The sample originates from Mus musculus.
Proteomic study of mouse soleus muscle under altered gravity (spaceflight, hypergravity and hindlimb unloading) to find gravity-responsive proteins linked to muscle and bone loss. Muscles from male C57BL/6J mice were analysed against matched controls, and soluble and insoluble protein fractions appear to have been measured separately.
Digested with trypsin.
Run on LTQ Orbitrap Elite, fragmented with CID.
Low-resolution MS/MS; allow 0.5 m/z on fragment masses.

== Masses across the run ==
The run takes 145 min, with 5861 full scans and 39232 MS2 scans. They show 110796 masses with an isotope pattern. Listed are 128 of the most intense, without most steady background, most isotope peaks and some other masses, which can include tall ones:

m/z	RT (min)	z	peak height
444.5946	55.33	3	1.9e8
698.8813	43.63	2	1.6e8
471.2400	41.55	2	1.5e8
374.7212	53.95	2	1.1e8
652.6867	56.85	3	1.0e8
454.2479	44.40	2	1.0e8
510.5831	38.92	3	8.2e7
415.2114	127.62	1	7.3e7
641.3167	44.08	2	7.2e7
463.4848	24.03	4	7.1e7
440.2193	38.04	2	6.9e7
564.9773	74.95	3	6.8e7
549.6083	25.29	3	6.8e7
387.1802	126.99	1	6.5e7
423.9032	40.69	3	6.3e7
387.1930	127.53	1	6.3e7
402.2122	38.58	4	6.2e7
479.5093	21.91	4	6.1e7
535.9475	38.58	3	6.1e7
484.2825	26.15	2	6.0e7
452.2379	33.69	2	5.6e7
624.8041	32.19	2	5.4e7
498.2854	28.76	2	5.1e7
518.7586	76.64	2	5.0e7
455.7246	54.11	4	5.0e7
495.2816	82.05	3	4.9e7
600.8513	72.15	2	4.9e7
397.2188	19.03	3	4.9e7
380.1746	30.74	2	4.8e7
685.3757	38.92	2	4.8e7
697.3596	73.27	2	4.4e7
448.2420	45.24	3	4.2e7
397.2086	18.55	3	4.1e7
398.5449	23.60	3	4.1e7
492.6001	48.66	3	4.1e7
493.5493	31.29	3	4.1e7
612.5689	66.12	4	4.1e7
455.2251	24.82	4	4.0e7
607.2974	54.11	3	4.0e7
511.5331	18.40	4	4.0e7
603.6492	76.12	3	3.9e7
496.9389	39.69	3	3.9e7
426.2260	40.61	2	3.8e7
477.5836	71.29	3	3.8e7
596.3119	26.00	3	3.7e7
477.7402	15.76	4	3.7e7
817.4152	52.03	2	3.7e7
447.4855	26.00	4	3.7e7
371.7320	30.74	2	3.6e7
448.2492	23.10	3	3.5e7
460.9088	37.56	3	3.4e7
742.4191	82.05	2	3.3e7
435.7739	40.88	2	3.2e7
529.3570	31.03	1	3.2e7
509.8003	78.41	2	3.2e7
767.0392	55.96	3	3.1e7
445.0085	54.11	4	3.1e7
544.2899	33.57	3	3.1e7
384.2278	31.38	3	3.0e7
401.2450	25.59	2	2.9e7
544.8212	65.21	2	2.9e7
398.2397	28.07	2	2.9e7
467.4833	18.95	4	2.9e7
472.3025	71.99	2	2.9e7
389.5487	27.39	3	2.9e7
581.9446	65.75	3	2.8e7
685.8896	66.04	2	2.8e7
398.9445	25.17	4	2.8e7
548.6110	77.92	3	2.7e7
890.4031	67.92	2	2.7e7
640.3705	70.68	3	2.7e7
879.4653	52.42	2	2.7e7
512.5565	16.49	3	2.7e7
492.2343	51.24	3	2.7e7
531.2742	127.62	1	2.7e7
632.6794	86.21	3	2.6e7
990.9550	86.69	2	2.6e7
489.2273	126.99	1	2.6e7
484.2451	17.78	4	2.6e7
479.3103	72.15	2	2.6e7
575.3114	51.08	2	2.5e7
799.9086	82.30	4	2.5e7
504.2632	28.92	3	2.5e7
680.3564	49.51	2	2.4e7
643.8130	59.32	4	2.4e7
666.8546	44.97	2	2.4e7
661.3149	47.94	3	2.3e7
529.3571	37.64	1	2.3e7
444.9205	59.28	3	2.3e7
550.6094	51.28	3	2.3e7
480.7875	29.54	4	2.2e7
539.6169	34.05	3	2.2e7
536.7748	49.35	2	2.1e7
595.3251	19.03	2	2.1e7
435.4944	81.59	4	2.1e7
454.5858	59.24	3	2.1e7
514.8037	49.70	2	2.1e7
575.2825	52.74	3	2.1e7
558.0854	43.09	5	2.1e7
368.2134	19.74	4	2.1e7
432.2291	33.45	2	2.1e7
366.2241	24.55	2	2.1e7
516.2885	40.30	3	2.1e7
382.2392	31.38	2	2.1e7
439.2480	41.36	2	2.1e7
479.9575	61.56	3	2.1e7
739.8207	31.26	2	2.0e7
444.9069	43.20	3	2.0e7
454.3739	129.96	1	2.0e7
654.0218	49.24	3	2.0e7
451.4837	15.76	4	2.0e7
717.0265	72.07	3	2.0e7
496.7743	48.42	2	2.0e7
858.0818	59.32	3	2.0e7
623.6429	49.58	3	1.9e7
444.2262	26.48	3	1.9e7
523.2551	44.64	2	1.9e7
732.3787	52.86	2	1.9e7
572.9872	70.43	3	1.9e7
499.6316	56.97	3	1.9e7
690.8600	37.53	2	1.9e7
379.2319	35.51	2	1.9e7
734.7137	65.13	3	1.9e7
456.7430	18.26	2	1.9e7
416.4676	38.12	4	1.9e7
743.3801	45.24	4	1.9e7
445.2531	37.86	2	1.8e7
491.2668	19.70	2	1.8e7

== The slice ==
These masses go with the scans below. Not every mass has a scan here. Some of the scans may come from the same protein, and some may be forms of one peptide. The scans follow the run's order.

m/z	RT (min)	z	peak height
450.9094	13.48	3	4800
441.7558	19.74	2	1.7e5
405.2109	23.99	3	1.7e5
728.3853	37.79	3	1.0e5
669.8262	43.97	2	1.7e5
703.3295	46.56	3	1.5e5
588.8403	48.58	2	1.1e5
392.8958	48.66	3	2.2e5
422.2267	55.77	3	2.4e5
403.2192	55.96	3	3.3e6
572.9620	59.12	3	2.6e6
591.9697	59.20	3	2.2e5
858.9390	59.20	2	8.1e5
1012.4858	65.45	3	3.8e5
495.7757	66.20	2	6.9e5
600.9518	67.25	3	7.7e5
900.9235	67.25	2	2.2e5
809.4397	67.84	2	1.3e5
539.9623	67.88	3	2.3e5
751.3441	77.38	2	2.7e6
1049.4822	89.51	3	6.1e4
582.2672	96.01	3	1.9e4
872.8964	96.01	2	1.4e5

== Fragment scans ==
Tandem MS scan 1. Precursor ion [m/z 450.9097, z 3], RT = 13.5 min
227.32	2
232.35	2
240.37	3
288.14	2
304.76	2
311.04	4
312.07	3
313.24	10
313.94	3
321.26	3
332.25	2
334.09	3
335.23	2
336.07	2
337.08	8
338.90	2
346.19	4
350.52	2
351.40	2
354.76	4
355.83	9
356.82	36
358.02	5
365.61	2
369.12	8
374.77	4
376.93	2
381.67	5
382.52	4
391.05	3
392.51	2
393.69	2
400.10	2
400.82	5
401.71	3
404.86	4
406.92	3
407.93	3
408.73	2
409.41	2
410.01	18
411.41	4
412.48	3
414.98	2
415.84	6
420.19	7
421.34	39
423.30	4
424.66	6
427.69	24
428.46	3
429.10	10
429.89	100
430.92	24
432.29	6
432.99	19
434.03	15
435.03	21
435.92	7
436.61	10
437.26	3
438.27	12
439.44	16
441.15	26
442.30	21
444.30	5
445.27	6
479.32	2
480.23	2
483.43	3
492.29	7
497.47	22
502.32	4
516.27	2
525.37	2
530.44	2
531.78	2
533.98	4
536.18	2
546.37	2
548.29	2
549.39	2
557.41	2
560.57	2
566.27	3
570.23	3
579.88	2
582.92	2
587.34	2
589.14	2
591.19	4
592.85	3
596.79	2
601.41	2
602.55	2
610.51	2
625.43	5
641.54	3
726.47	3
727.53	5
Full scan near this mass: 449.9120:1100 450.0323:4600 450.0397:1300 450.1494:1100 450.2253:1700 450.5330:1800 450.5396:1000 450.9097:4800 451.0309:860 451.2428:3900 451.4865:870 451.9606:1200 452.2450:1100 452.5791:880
Putative peptide: AVDRFHKQHGR (90%)
Source protein: NEDD8-activating enzyme E1 regulatory subunit (Nae1, Q8VBW6)
Annotation: 313.24 y5++, 427.69 b7++ or y10+++, 497.47 y4, 625.43 y5, 726.47 b6

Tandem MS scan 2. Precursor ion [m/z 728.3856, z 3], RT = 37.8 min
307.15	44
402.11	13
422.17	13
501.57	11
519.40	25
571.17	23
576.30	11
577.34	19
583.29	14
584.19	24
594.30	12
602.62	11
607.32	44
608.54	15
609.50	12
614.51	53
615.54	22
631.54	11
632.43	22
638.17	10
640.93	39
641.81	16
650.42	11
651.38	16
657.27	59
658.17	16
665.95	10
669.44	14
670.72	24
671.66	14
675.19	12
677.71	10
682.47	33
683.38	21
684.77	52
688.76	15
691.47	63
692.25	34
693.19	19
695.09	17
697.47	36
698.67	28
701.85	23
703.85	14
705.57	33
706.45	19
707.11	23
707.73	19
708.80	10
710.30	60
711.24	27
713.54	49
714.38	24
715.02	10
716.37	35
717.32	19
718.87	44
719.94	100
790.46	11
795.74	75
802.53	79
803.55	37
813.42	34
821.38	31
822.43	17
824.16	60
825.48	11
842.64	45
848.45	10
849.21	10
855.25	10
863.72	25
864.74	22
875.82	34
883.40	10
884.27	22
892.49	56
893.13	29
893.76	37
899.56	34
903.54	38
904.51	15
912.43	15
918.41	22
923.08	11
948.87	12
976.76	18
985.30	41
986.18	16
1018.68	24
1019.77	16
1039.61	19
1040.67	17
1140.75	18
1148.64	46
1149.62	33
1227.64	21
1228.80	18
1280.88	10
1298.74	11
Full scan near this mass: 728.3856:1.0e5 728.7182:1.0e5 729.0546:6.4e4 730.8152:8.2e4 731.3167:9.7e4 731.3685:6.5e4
Putative peptide: TLGKH(cam)PVSC(cam)KDTPGFIVNR (50%) / TLGK(cam)HPVSC(cam)KDTPGFIVNR (20%)
Localization is not certain.
Source protein: Hydroxyacyl-coenzyme A dehydrogenase, mitochondrial (Hadh, Q61425), if the peptide is right
Annotation under the best match: 519.40 b9++, 576.30 b5-H2O, 577.34 b5-NH3, 583.29 b10++, 594.30 b5, 640.93 b11++, 657.27 y17+++, 691.47 b6 or b12++, 697.47 y12++, 705.57 y6, 706.45 y6 iso1, 790.46 b7, 795.74 y14++, 802.53 y7, 803.55 y7 iso1, 892.49 y15++, 903.54 y8, 904.51 y8 iso1, 985.30 y17++, 1018.68 y9, 1019.77 y9 iso1, 1280.88 b11

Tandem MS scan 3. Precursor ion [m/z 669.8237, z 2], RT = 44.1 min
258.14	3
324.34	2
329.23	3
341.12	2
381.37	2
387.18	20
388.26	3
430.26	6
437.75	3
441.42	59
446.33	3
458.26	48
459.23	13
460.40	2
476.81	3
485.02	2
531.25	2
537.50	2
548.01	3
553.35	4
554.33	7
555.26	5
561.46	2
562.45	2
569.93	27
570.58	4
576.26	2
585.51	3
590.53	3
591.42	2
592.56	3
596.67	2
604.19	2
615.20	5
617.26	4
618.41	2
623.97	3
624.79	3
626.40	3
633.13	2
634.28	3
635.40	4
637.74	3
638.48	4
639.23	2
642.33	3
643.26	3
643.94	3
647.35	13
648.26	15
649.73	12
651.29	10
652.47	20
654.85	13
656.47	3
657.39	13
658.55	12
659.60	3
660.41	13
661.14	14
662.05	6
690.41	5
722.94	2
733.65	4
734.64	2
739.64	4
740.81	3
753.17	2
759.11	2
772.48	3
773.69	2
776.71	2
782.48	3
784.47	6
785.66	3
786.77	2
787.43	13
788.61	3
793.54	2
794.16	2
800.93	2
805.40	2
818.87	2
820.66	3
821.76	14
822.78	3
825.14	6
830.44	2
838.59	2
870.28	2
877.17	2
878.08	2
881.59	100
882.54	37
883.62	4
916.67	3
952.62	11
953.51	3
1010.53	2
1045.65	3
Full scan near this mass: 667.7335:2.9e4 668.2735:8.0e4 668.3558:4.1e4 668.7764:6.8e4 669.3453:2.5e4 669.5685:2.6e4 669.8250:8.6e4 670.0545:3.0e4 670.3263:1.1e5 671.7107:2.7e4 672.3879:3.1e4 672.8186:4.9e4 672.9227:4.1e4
Putative peptide: AEWAPPESAAGPR (95%)
Source protein: Xaa-Arg dipeptidase (Pm20d2, A3KG59)
Annotation: 329.23 y3, 387.18 b3, 388.26 b3 iso1, 430.26 a4, 441.42 y9++, 458.26 b4, 459.23 b4 iso1, 569.93 y11++, 652.47 b6, 661.14 precursor-H2O++, 784.47 y8, 785.66 y8 iso1, 881.59 y9, 882.54 y9 iso1, 952.62 y10, 953.51 y10 iso1, 1010.53 b10

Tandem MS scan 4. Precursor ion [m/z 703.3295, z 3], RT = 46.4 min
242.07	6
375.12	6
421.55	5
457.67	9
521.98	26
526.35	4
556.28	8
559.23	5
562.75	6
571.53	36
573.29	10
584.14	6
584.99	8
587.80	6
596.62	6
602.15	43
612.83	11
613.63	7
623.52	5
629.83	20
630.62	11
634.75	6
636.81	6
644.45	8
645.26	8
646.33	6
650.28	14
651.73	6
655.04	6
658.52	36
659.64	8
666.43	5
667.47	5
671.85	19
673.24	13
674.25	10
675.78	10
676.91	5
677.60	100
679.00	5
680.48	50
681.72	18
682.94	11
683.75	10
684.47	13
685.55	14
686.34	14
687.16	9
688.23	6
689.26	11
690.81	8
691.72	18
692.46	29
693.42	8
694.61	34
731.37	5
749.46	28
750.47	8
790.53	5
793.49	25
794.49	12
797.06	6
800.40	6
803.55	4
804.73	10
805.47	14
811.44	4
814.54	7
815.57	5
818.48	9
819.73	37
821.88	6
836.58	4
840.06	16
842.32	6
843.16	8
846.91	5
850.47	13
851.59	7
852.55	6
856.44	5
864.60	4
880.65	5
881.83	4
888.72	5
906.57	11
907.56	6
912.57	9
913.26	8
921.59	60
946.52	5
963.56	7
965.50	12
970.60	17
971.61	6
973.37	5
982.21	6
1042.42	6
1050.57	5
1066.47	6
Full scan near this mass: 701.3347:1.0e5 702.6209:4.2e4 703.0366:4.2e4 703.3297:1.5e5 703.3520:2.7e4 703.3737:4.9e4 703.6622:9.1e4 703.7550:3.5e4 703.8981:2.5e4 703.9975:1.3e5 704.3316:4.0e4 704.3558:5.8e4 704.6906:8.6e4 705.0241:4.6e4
Putative peptide: KH(cam)NNC(cam)MAEC(cam)LTPTIYAK (25%) / K(cam)HNNC(cam)MAEC(cam)LTPTIYAK (20%) / (cam)-KHNNC(cam)MAEC(cam)LTPTIYAK (10%)
Localization is not certain.
Source protein: Creatine kinase S-type, mitochondrial (Ckmt2, Q6P8J7), if the peptide is right
Annotation under the best match: 521.98 b8++, 602.15 b9++, 658.52 b10++, 692.46 y6, 693.42 y6 iso1, 793.49 y7, 794.49 y7 iso1, 836.58 y14++, 842.32 b6, 906.57 y8, 907.56 y8 iso1, 913.26 b7, 1042.42 b8, 1066.47 y9

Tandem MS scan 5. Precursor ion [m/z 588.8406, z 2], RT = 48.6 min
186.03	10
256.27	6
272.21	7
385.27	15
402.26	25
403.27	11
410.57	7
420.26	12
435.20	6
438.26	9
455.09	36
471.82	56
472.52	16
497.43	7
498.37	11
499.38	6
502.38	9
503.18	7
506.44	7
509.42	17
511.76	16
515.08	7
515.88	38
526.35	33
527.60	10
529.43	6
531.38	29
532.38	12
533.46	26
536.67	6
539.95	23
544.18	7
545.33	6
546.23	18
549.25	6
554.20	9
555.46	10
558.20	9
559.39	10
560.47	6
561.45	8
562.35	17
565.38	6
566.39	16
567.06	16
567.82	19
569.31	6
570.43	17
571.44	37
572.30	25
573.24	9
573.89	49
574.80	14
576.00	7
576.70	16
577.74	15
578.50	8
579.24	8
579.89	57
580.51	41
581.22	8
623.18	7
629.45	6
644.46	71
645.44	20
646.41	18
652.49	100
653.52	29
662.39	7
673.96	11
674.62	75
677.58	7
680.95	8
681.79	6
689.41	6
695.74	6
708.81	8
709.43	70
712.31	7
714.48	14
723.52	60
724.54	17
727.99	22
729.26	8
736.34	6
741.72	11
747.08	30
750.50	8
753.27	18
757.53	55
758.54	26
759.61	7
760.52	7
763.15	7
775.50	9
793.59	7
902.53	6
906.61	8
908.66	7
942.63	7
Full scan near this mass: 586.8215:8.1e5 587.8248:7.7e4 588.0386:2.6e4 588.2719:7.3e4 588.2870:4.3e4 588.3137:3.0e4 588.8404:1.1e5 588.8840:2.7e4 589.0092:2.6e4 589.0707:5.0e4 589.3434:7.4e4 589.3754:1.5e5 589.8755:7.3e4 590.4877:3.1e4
Putative peptide: FSK(cam)ILENLR (90%)
Source protein: Creatine kinase S-type, mitochondrial (Ckmt2, Q6P8J7)
Annotation: 385.27 y3-NH3, 402.26 b3-H2O or y3, 420.26 b3, 471.82 y7++, 531.38 y4, 532.38 y4 iso1, 533.46 b4, 579.89 precursor-H2O++, 629.45 b5-NH3, 644.46 y5, 645.44 y5 iso1, 757.53 y6, 758.54 y6 iso1, 775.50 b6, 942.63 y7

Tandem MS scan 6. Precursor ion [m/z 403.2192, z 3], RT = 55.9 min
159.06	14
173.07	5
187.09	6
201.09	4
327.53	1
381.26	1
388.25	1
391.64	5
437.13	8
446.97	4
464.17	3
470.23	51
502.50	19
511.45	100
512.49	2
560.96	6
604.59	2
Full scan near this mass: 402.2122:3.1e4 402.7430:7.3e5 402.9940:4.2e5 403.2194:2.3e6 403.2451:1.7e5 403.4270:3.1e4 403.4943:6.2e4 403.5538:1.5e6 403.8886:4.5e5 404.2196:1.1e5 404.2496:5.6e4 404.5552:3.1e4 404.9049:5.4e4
Putative peptide: SVEMLKEMIK (90%)
Source protein: Pyruvate kinase PKM (Pkm, P52480)
Annotation: 159.06 a2, 187.09 b2, 502.50 y8-H2O++, 511.45 y8++, 560.96 y9++

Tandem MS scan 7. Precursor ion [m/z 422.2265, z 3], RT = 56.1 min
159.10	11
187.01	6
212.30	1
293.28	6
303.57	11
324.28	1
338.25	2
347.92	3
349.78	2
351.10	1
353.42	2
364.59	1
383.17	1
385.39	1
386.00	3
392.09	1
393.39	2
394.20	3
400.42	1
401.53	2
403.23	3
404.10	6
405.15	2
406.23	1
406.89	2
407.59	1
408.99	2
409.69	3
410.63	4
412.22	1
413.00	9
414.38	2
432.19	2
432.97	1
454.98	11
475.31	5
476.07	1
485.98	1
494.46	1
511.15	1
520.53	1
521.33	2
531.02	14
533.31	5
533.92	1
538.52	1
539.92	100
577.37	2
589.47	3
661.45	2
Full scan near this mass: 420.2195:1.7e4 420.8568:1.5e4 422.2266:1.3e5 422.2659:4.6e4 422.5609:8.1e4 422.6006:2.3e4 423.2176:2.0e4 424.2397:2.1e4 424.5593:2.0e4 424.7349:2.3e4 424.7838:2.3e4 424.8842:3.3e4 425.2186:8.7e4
Putative peptide: SVEMLKEM(cam)IK (30%) / SVEMLKEMIK(cam) (20%) / SVEMLK(cam)EMIK (10%) / SVEMLKE(cam)MIK (5%)
Localization is not certain.
Source protein: Pyruvate kinase PKM (Pkm, P52480), if the peptide is right
Annotation under the best match: 159.10 a2, 187.01 b2, 353.42 y5++, 475.31 y7++, 531.02 y8-H2O++, 539.92 y8++, 589.47 y9++

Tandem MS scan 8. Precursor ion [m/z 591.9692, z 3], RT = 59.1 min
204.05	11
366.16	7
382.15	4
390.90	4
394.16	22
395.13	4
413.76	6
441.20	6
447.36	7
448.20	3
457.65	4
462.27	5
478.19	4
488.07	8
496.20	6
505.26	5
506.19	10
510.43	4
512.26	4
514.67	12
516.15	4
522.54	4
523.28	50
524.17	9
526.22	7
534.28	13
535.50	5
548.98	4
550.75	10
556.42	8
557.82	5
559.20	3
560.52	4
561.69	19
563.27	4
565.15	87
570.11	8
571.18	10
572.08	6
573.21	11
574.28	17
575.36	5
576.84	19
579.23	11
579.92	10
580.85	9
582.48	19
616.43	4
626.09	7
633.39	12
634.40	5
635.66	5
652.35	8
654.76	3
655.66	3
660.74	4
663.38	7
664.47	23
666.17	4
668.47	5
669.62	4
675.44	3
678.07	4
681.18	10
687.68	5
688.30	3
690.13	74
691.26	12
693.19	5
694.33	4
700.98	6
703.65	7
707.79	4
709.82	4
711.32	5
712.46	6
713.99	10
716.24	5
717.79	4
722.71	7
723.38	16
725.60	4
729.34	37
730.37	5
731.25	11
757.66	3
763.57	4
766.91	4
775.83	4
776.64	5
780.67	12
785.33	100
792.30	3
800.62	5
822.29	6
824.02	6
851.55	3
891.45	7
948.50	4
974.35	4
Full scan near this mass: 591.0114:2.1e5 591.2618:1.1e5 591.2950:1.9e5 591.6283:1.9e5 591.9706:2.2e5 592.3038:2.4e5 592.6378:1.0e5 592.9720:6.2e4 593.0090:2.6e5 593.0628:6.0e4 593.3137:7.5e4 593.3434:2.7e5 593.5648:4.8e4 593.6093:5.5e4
Putative peptide: no confident match

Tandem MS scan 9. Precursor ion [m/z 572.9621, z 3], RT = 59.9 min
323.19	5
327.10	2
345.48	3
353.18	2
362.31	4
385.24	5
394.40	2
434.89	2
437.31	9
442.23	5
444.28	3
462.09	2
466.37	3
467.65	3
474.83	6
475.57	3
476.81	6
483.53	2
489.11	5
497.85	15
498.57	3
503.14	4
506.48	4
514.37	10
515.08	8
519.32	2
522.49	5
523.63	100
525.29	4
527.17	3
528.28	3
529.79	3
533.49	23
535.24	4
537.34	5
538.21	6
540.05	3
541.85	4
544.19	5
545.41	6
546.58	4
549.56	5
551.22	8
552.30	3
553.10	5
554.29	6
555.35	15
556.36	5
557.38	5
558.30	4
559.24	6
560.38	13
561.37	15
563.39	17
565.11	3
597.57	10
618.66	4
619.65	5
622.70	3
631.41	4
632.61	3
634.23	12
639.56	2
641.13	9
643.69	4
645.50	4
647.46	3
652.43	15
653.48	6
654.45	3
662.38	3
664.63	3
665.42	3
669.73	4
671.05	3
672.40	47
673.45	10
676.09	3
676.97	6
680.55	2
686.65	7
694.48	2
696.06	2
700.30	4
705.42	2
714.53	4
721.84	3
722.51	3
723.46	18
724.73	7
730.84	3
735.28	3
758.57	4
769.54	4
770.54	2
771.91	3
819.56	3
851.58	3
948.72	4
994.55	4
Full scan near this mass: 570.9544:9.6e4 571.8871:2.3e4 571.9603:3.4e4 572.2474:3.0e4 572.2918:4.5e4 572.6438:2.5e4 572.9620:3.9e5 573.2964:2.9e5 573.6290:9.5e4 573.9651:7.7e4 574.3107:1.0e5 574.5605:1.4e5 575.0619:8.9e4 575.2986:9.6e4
Putative peptide: KWEDLPPQAQSYVR (99%)
Source protein: Adenylosuccinate synthetase isozyme 1 (Adss1, P28650)
Annotation: 437.31 y3, 444.28 b3, 497.85 b8++, 514.37 y9-H2O++, 523.63 y9++, 533.49 b9++, 559.24 b4, 597.57 b10++, 641.13 b11++, 652.43 y5, 653.48 y5 iso1, 672.40 b5, 673.45 b5 iso1, 723.46 y6, 769.54 b6, 770.54 b6 iso1, 851.58 y7, 994.55 b8

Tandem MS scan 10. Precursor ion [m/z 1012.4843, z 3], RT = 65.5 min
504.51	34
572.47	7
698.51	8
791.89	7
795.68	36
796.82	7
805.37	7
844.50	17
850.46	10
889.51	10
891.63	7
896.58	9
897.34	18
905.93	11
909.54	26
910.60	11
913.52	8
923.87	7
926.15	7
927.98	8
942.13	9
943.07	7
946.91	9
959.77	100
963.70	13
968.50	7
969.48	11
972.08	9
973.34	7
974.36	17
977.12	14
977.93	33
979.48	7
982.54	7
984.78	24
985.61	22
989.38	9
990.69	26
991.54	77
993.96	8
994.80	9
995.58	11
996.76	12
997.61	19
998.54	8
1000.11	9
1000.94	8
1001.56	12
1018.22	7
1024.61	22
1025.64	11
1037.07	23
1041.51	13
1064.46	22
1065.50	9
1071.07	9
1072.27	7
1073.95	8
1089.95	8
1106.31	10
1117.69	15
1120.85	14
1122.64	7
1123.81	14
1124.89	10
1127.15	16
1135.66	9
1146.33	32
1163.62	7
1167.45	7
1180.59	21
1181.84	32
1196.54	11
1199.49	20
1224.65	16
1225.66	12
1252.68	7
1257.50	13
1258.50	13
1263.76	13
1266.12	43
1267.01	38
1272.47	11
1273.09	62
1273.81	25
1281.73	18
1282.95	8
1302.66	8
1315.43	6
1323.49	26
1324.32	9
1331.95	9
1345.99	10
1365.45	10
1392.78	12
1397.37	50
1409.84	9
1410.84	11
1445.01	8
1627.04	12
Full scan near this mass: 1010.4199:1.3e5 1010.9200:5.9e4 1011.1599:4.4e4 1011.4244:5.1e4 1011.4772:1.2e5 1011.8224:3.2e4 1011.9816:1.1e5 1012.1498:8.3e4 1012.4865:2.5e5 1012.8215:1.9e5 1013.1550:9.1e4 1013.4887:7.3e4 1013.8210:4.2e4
Putative peptide: NKM(ox)TPSGYTLDQC(cam)IQTGVDNPGHPFIK as its M+1 isotope (45%) / NKM(ox)TPSGYTLDQ(deam)C(cam)IQTGVDNPGHPFIK (5%)
Either deamidation, or the instrument picked a heavier isotope.
Source protein: Creatine kinase S-type, mitochondrial (Ckmt2, Q6P8J7), if the peptide is right
Annotation under the best match: 504.51 y4, 698.51 y6, 795.68 y7, 796.82 y7 iso1, 891.63 y8-H2O, 905.93 y16++, 909.54 y8, 910.60 y8 iso1, 927.98 b16++, 963.70 y17++ or b26+++, 974.36 y26+++, 979.48 b9-NH3, 1024.61 y9, 1025.64 y9 iso1, 1120.85 b20++, 1123.81 y10, 1124.89 y10 iso1, 1163.62 y11-NH3, 1180.59 y11 or y21++, 1224.65 b11, 1225.66 b11 iso1, 1263.76 y12-H2O or y23-H2O++, 1266.12 b23++, 1273.09 y23++, 1281.73 y12, 1323.49 y24++, 1409.84 y13, 1445.01 b26++

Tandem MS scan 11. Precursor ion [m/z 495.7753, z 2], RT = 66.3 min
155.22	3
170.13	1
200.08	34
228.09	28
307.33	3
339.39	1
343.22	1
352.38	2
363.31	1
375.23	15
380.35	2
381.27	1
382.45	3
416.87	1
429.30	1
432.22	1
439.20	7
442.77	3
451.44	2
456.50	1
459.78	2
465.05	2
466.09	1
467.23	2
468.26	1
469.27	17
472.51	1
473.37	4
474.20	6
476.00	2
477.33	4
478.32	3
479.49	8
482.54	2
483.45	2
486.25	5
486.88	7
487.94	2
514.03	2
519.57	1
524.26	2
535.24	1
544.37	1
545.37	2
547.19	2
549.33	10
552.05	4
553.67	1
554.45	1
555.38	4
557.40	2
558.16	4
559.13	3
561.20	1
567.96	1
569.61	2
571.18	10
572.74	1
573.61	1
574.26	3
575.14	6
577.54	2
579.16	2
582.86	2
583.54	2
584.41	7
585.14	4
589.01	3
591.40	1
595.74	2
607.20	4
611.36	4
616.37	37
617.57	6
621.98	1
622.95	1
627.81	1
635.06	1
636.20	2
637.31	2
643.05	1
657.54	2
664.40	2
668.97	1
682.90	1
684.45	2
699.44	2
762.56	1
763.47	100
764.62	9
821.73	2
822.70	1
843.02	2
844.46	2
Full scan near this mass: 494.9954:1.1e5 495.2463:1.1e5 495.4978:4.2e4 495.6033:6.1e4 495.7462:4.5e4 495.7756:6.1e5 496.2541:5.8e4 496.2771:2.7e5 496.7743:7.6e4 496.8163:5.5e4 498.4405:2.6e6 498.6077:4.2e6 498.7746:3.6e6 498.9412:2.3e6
Putative peptide: (cam)-GIFPVLC(cam)K (65%)
Source protein: Pyruvate kinase PKM (Pkm, P52480), if the peptide is right
Annotation: 200.08 a2, 228.09 b2, 375.23 b3, 571.18 b5, 616.37 y5, 763.47 y6, 764.62 y6 iso1

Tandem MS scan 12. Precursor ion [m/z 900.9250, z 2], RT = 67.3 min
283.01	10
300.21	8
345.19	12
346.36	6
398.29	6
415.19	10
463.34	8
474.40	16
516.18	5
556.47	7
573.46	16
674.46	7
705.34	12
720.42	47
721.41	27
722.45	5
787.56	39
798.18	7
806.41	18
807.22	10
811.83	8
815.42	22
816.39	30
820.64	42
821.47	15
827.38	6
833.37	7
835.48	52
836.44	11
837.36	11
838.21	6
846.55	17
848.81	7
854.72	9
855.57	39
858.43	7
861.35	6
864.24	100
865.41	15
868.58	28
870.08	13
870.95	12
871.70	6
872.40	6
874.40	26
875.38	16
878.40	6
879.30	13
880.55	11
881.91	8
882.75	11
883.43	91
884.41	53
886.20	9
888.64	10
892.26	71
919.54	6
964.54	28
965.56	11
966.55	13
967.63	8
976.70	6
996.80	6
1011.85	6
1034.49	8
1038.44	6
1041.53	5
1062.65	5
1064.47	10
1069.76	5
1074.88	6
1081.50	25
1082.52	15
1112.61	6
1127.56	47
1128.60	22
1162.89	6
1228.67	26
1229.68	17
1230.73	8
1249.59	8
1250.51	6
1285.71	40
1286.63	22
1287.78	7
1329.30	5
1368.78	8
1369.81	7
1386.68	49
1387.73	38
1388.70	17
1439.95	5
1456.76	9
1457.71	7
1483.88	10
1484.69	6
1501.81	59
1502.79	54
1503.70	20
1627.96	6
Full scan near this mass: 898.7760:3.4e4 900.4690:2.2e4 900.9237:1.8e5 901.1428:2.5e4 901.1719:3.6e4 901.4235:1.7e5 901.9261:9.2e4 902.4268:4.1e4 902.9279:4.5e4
Putative peptide: (cam)-NKDTGTYEDFVEGLR (85%)
Source protein: Myosin light chain 3 (Myl3, P09542)
Annotation: 300.21 b2, 345.19 y3, 398.29 b3-NH3, 415.19 b3, 474.40 y4, 516.18 b4, 573.46 y5 or b5, 674.46 b6, 720.42 y6, 721.41 y6 iso1, 815.42 y14++, 835.48 y7, 836.44 y7 iso1, 837.36 b7, 838.21 b7 iso1, 892.26 precursor-H2O++, 964.54 y8, 965.56 y8 iso1, 966.55 b8, 967.63 b8 iso1, 1064.47 b9-NH3, 1081.50 b9, 1082.52 b9 iso1, 1127.56 y9, 1128.60 y9 iso1, 1228.67 y10, 1229.68 y10 iso1, 1285.71 y11, 1286.63 y11 iso1, 1368.78 y12-H2O, 1369.81 y12-H2O iso1, 1386.68 y12, 1387.73 y12 iso1, 1456.76 b12, 1457.71 b12 iso1, 1501.81 y13, 1502.79 y13 iso1

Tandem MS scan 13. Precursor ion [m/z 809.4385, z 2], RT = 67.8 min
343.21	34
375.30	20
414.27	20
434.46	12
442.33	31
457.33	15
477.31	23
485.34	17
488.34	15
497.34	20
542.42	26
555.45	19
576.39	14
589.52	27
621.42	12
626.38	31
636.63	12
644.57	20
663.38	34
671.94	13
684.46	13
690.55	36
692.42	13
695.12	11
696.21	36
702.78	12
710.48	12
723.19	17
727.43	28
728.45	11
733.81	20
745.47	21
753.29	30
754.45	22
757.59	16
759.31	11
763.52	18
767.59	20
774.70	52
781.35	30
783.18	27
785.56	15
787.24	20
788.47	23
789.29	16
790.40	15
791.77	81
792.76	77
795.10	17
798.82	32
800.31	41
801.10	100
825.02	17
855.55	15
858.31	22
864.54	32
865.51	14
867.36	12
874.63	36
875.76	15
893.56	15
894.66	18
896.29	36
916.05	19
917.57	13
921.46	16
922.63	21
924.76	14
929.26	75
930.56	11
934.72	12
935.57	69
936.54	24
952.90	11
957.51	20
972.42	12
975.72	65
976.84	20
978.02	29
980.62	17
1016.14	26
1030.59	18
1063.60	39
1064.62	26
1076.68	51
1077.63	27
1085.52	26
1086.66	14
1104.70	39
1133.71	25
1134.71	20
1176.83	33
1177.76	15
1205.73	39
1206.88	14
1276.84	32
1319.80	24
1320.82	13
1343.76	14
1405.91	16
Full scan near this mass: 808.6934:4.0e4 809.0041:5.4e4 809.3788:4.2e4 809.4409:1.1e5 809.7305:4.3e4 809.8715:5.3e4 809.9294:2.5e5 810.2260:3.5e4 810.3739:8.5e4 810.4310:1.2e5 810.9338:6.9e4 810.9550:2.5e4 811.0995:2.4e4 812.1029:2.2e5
Putative peptide: NIDVLKATAEEISSK (99%)
Source protein: 2,4-dienoyl-CoA reductase [(3E)-enoyl-CoA-producing], mitochondrial (Decr1, Q9CQ62)
Annotation: 343.21 b3, 414.27 a4, 434.46 y4, 442.33 b4, 555.45 b5, 692.42 y6, 696.21 y13++, 745.47 y7-H2O, 763.52 y7, 800.31 precursor-H2O++, 855.55 b8, 864.54 y8, 865.51 y8 iso1, 917.57 y9-H2O, 935.57 y9, 936.54 y9 iso1, 1063.60 y10, 1064.62 y10 iso1, 1176.83 y11, 1177.76 y11 iso1

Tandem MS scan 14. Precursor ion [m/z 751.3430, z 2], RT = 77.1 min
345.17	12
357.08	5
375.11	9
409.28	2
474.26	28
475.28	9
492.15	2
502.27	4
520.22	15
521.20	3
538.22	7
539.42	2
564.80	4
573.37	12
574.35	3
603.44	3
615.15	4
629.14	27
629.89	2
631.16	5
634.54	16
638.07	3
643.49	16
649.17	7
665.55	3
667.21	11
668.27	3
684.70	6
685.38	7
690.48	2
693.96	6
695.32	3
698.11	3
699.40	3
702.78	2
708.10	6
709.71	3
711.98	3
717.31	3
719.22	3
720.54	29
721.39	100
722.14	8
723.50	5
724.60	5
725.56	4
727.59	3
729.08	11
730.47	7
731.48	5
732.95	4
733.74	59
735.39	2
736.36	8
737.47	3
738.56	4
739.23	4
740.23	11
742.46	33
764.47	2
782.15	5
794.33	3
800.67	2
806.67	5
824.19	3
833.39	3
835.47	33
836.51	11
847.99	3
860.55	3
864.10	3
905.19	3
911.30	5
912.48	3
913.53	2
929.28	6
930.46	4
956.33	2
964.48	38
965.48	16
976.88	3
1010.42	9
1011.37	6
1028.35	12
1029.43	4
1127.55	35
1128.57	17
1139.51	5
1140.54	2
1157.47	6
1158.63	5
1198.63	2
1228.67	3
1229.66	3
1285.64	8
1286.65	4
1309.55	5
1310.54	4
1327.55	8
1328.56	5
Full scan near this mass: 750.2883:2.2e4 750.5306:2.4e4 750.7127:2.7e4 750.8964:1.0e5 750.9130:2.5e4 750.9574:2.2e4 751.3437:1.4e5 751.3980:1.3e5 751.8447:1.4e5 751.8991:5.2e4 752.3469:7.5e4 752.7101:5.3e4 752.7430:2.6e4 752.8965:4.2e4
Compared with scan 12, this peptide measures about 299.16 Da lighter. The peaks in common include that scan's y3, y4, y6, y7, y8, y9, y10 and y11. Moved by the same mass: that scan's b6 to 375.11 (b4 here), b7 to 538.22 (b5 here), b8 to 667.21 (b6 here), b12 to 1157.47 (b10 here).
Putative peptide: DTGTYEDFVEGLR (99%)
Source protein: Myosin light chain 3 (Myl3, P09542)
Annotation: 345.17 y3, 357.08 b4-H2O, 375.11 b4, 474.26 y4, 475.28 y4 iso1, 520.22 b5-H2O, 538.22 b5, 539.42 b5 iso1, 573.37 y5, 574.35 y5 iso1, 634.54 y11-H2O++, 643.49 y11++, 649.17 b6-H2O, 667.21 b6, 668.27 b6 iso1, 720.54 y6, 742.46 precursor-H2O++, 835.47 y7, 836.51 y7 iso1, 911.30 b8-H2O, 912.48 b8-H2O iso1, 929.28 b8, 930.46 b8 iso1, 964.48 y8, 965.48 y8 iso1, 1010.42 b9-H2O, 1011.37 b9-H2O iso1, 1028.35 b9, 1029.43 b9 iso1, 1127.55 y9, 1128.57 y9 iso1, 1139.51 b10-H2O, 1140.54 b10-H2O iso1, 1157.47 b10, 1158.63 b10 iso1, 1228.67 y10, 1229.66 y10 iso1, 1285.64 y11, 1286.65 y11 iso1, 1309.55 b12-H2O, 1310.54 b12-H2O iso1, 1327.55 b12, 1328.56 b12 iso1

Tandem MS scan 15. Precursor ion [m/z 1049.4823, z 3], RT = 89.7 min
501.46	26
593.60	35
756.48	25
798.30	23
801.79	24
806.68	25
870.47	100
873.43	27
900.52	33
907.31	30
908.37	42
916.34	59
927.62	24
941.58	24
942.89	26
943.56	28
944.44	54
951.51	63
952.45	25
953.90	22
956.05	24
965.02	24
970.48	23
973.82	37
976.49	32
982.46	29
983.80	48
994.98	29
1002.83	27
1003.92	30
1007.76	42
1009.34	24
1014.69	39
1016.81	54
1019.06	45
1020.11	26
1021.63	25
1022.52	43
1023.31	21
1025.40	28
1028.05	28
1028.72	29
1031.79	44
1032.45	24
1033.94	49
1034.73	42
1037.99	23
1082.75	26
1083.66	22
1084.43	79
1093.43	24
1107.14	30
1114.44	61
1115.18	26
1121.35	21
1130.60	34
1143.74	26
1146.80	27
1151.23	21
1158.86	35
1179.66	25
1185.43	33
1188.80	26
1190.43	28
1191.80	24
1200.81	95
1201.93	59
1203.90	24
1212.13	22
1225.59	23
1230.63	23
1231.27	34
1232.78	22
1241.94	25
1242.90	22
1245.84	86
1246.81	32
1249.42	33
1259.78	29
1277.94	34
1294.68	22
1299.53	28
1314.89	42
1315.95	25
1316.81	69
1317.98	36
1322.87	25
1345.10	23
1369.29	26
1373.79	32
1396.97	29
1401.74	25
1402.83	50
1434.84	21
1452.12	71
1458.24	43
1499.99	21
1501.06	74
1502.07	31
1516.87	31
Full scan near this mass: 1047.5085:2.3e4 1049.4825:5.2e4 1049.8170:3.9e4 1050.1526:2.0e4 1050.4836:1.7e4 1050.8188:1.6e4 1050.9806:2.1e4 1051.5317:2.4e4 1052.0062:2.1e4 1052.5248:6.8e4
Putative peptide: LTEDEVEK(cam)LMAGQEDSNGC(cam)INYEAFVK (20%) / LTED(cam)EVEKLMAGQEDSNGC(cam)INYEAFVK (15%) / LTE(cam)DEVEKLMAGQEDSNGC(cam)INYEAFVK (15%) / (cam)-LTEDEVEKLMAGQEDSNGC(cam)INYEAFVK (10%)
Localization is not certain.
Source protein: Myosin light chain 3 (Myl3, P09542), if the peptide is right
Annotation under the best match: 501.46 b8++, 593.60 y5, 756.48 y6, 870.47 y7, 916.34 y16++, 951.51 y17++, 983.80 y8, 1002.83 b18++, 1082.75 b19++, 1143.74 y9, 1200.81 y10, 1201.93 y10 iso1, 1230.63 y21++, 1245.84 b10, 1246.81 b10 iso1, 1277.94 b22++, 1314.89 y11, 1315.95 y11 iso1, 1316.81 b11, 1317.98 b11 iso1, 1345.10 y23++, 1373.79 b12, 1401.74 y12, 1501.06 b26++, 1516.87 y13

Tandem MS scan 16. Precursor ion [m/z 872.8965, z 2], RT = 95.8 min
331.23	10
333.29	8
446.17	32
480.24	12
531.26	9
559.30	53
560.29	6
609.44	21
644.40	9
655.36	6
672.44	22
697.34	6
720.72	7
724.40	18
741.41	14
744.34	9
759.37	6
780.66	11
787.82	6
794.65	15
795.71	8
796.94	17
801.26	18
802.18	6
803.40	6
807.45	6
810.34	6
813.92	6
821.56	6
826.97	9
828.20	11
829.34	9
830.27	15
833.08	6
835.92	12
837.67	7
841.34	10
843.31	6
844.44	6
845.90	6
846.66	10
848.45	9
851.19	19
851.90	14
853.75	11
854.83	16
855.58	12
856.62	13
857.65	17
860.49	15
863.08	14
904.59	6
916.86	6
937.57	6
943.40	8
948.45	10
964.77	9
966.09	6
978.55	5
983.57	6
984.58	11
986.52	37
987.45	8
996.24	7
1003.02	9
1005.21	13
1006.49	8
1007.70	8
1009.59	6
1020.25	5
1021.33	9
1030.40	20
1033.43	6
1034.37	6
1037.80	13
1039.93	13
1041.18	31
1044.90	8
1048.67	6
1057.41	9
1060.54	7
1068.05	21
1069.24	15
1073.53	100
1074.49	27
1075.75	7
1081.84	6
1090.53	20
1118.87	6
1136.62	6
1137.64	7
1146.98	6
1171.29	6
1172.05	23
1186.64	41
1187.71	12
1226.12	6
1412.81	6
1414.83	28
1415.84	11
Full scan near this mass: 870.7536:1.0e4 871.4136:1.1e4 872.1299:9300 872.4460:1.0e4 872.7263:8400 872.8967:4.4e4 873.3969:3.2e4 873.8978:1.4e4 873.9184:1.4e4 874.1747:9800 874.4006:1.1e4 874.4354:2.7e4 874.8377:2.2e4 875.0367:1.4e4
Putative peptide: (cam)-IC(cam)DLLSDFDEFSAR (90%)
Source protein: Adenylosuccinate synthetase isozyme 1 (Adss1, P28650)
Annotation: 331.23 b2, 333.29 y3, 446.17 b3, 480.24 y4, 531.26 a4, 559.30 b4, 560.29 b4 iso1, 609.44 y5, 644.40 a5, 672.44 b5, 724.40 y6, 741.41 b6-H2O, 759.37 b6, 986.52 y8, 987.45 y8 iso1, 1073.53 y9, 1074.49 y9 iso1, 1136.62 b9, 1186.64 y10, 1187.71 y10 iso1, 1412.81 b11, 1414.83 y12, 1415.84 y12 iso1

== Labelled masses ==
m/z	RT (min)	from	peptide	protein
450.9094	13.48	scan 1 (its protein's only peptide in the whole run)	AVDRFHKQHGR	Nae1 (rests on one peptide)
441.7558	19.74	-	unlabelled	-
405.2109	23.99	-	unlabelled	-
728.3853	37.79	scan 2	TLGKH(cam)PVSC(cam)KDTPGFIVNR (uncertain)	Hadh, if the peptide is right
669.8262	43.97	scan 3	AEWAPPESAAGPR	Pm20d2
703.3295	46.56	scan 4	KH(cam)NNC(cam)MAEC(cam)LTPTIYAK (only a guess)	Ckmt2, if the peptide is right
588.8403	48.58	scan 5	FSK(cam)ILENLR	Ckmt2
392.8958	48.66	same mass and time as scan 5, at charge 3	FSK(cam)ILENLR	Ckmt2
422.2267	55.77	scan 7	SVEMLKEM(cam)IK (only a guess)	Pkm, if the peptide is right
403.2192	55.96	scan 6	SVEMLKEMIK	Pkm
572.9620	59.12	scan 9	KWEDLPPQAQSYVR	Adss1
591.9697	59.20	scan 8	unlabelled	-
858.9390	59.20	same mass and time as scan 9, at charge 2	KWEDLPPQAQSYVR	Adss1
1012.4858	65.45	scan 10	NKM(ox)TPSGYTLDQC(cam)IQTGVDNPGHPFIK as its M+1 isotope (only a guess)	Ckmt2, if the peptide is right
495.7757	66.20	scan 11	(cam)-GIFPVLC(cam)K (uncertain)	Pkm, if the peptide is right
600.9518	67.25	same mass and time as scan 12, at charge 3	(cam)-NKDTGTYEDFVEGLR	Myl3
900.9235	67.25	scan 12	(cam)-NKDTGTYEDFVEGLR	Myl3
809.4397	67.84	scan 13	NIDVLKATAEEISSK	Decr1
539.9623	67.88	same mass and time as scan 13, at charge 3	NIDVLKATAEEISSK	Decr1
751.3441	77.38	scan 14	DTGTYEDFVEGLR	Myl3
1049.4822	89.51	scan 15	LTEDEVEK(cam)LMAGQEDSNGC(cam)INYEAFVK (only a guess)	Myl3, if the peptide is right
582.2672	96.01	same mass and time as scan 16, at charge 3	(cam)-IC(cam)DLLSDFDEFSAR	Adss1
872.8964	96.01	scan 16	(cam)-IC(cam)DLLSDFDEFSAR	Adss1

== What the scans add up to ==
- Scans 9 and 16: 2 peptides of Adenylosuccinate synthetase isozyme 1 (Adss1, P28650). These scans cover residues 182-195 and 418-431 of its 457 residues.
- Scans 12 and 14: 2 peptides of Myosin light chain 3 (Myl3, P09542). These scans cover residues 133-147 of its 204 residues. Scan 15 may belong here too.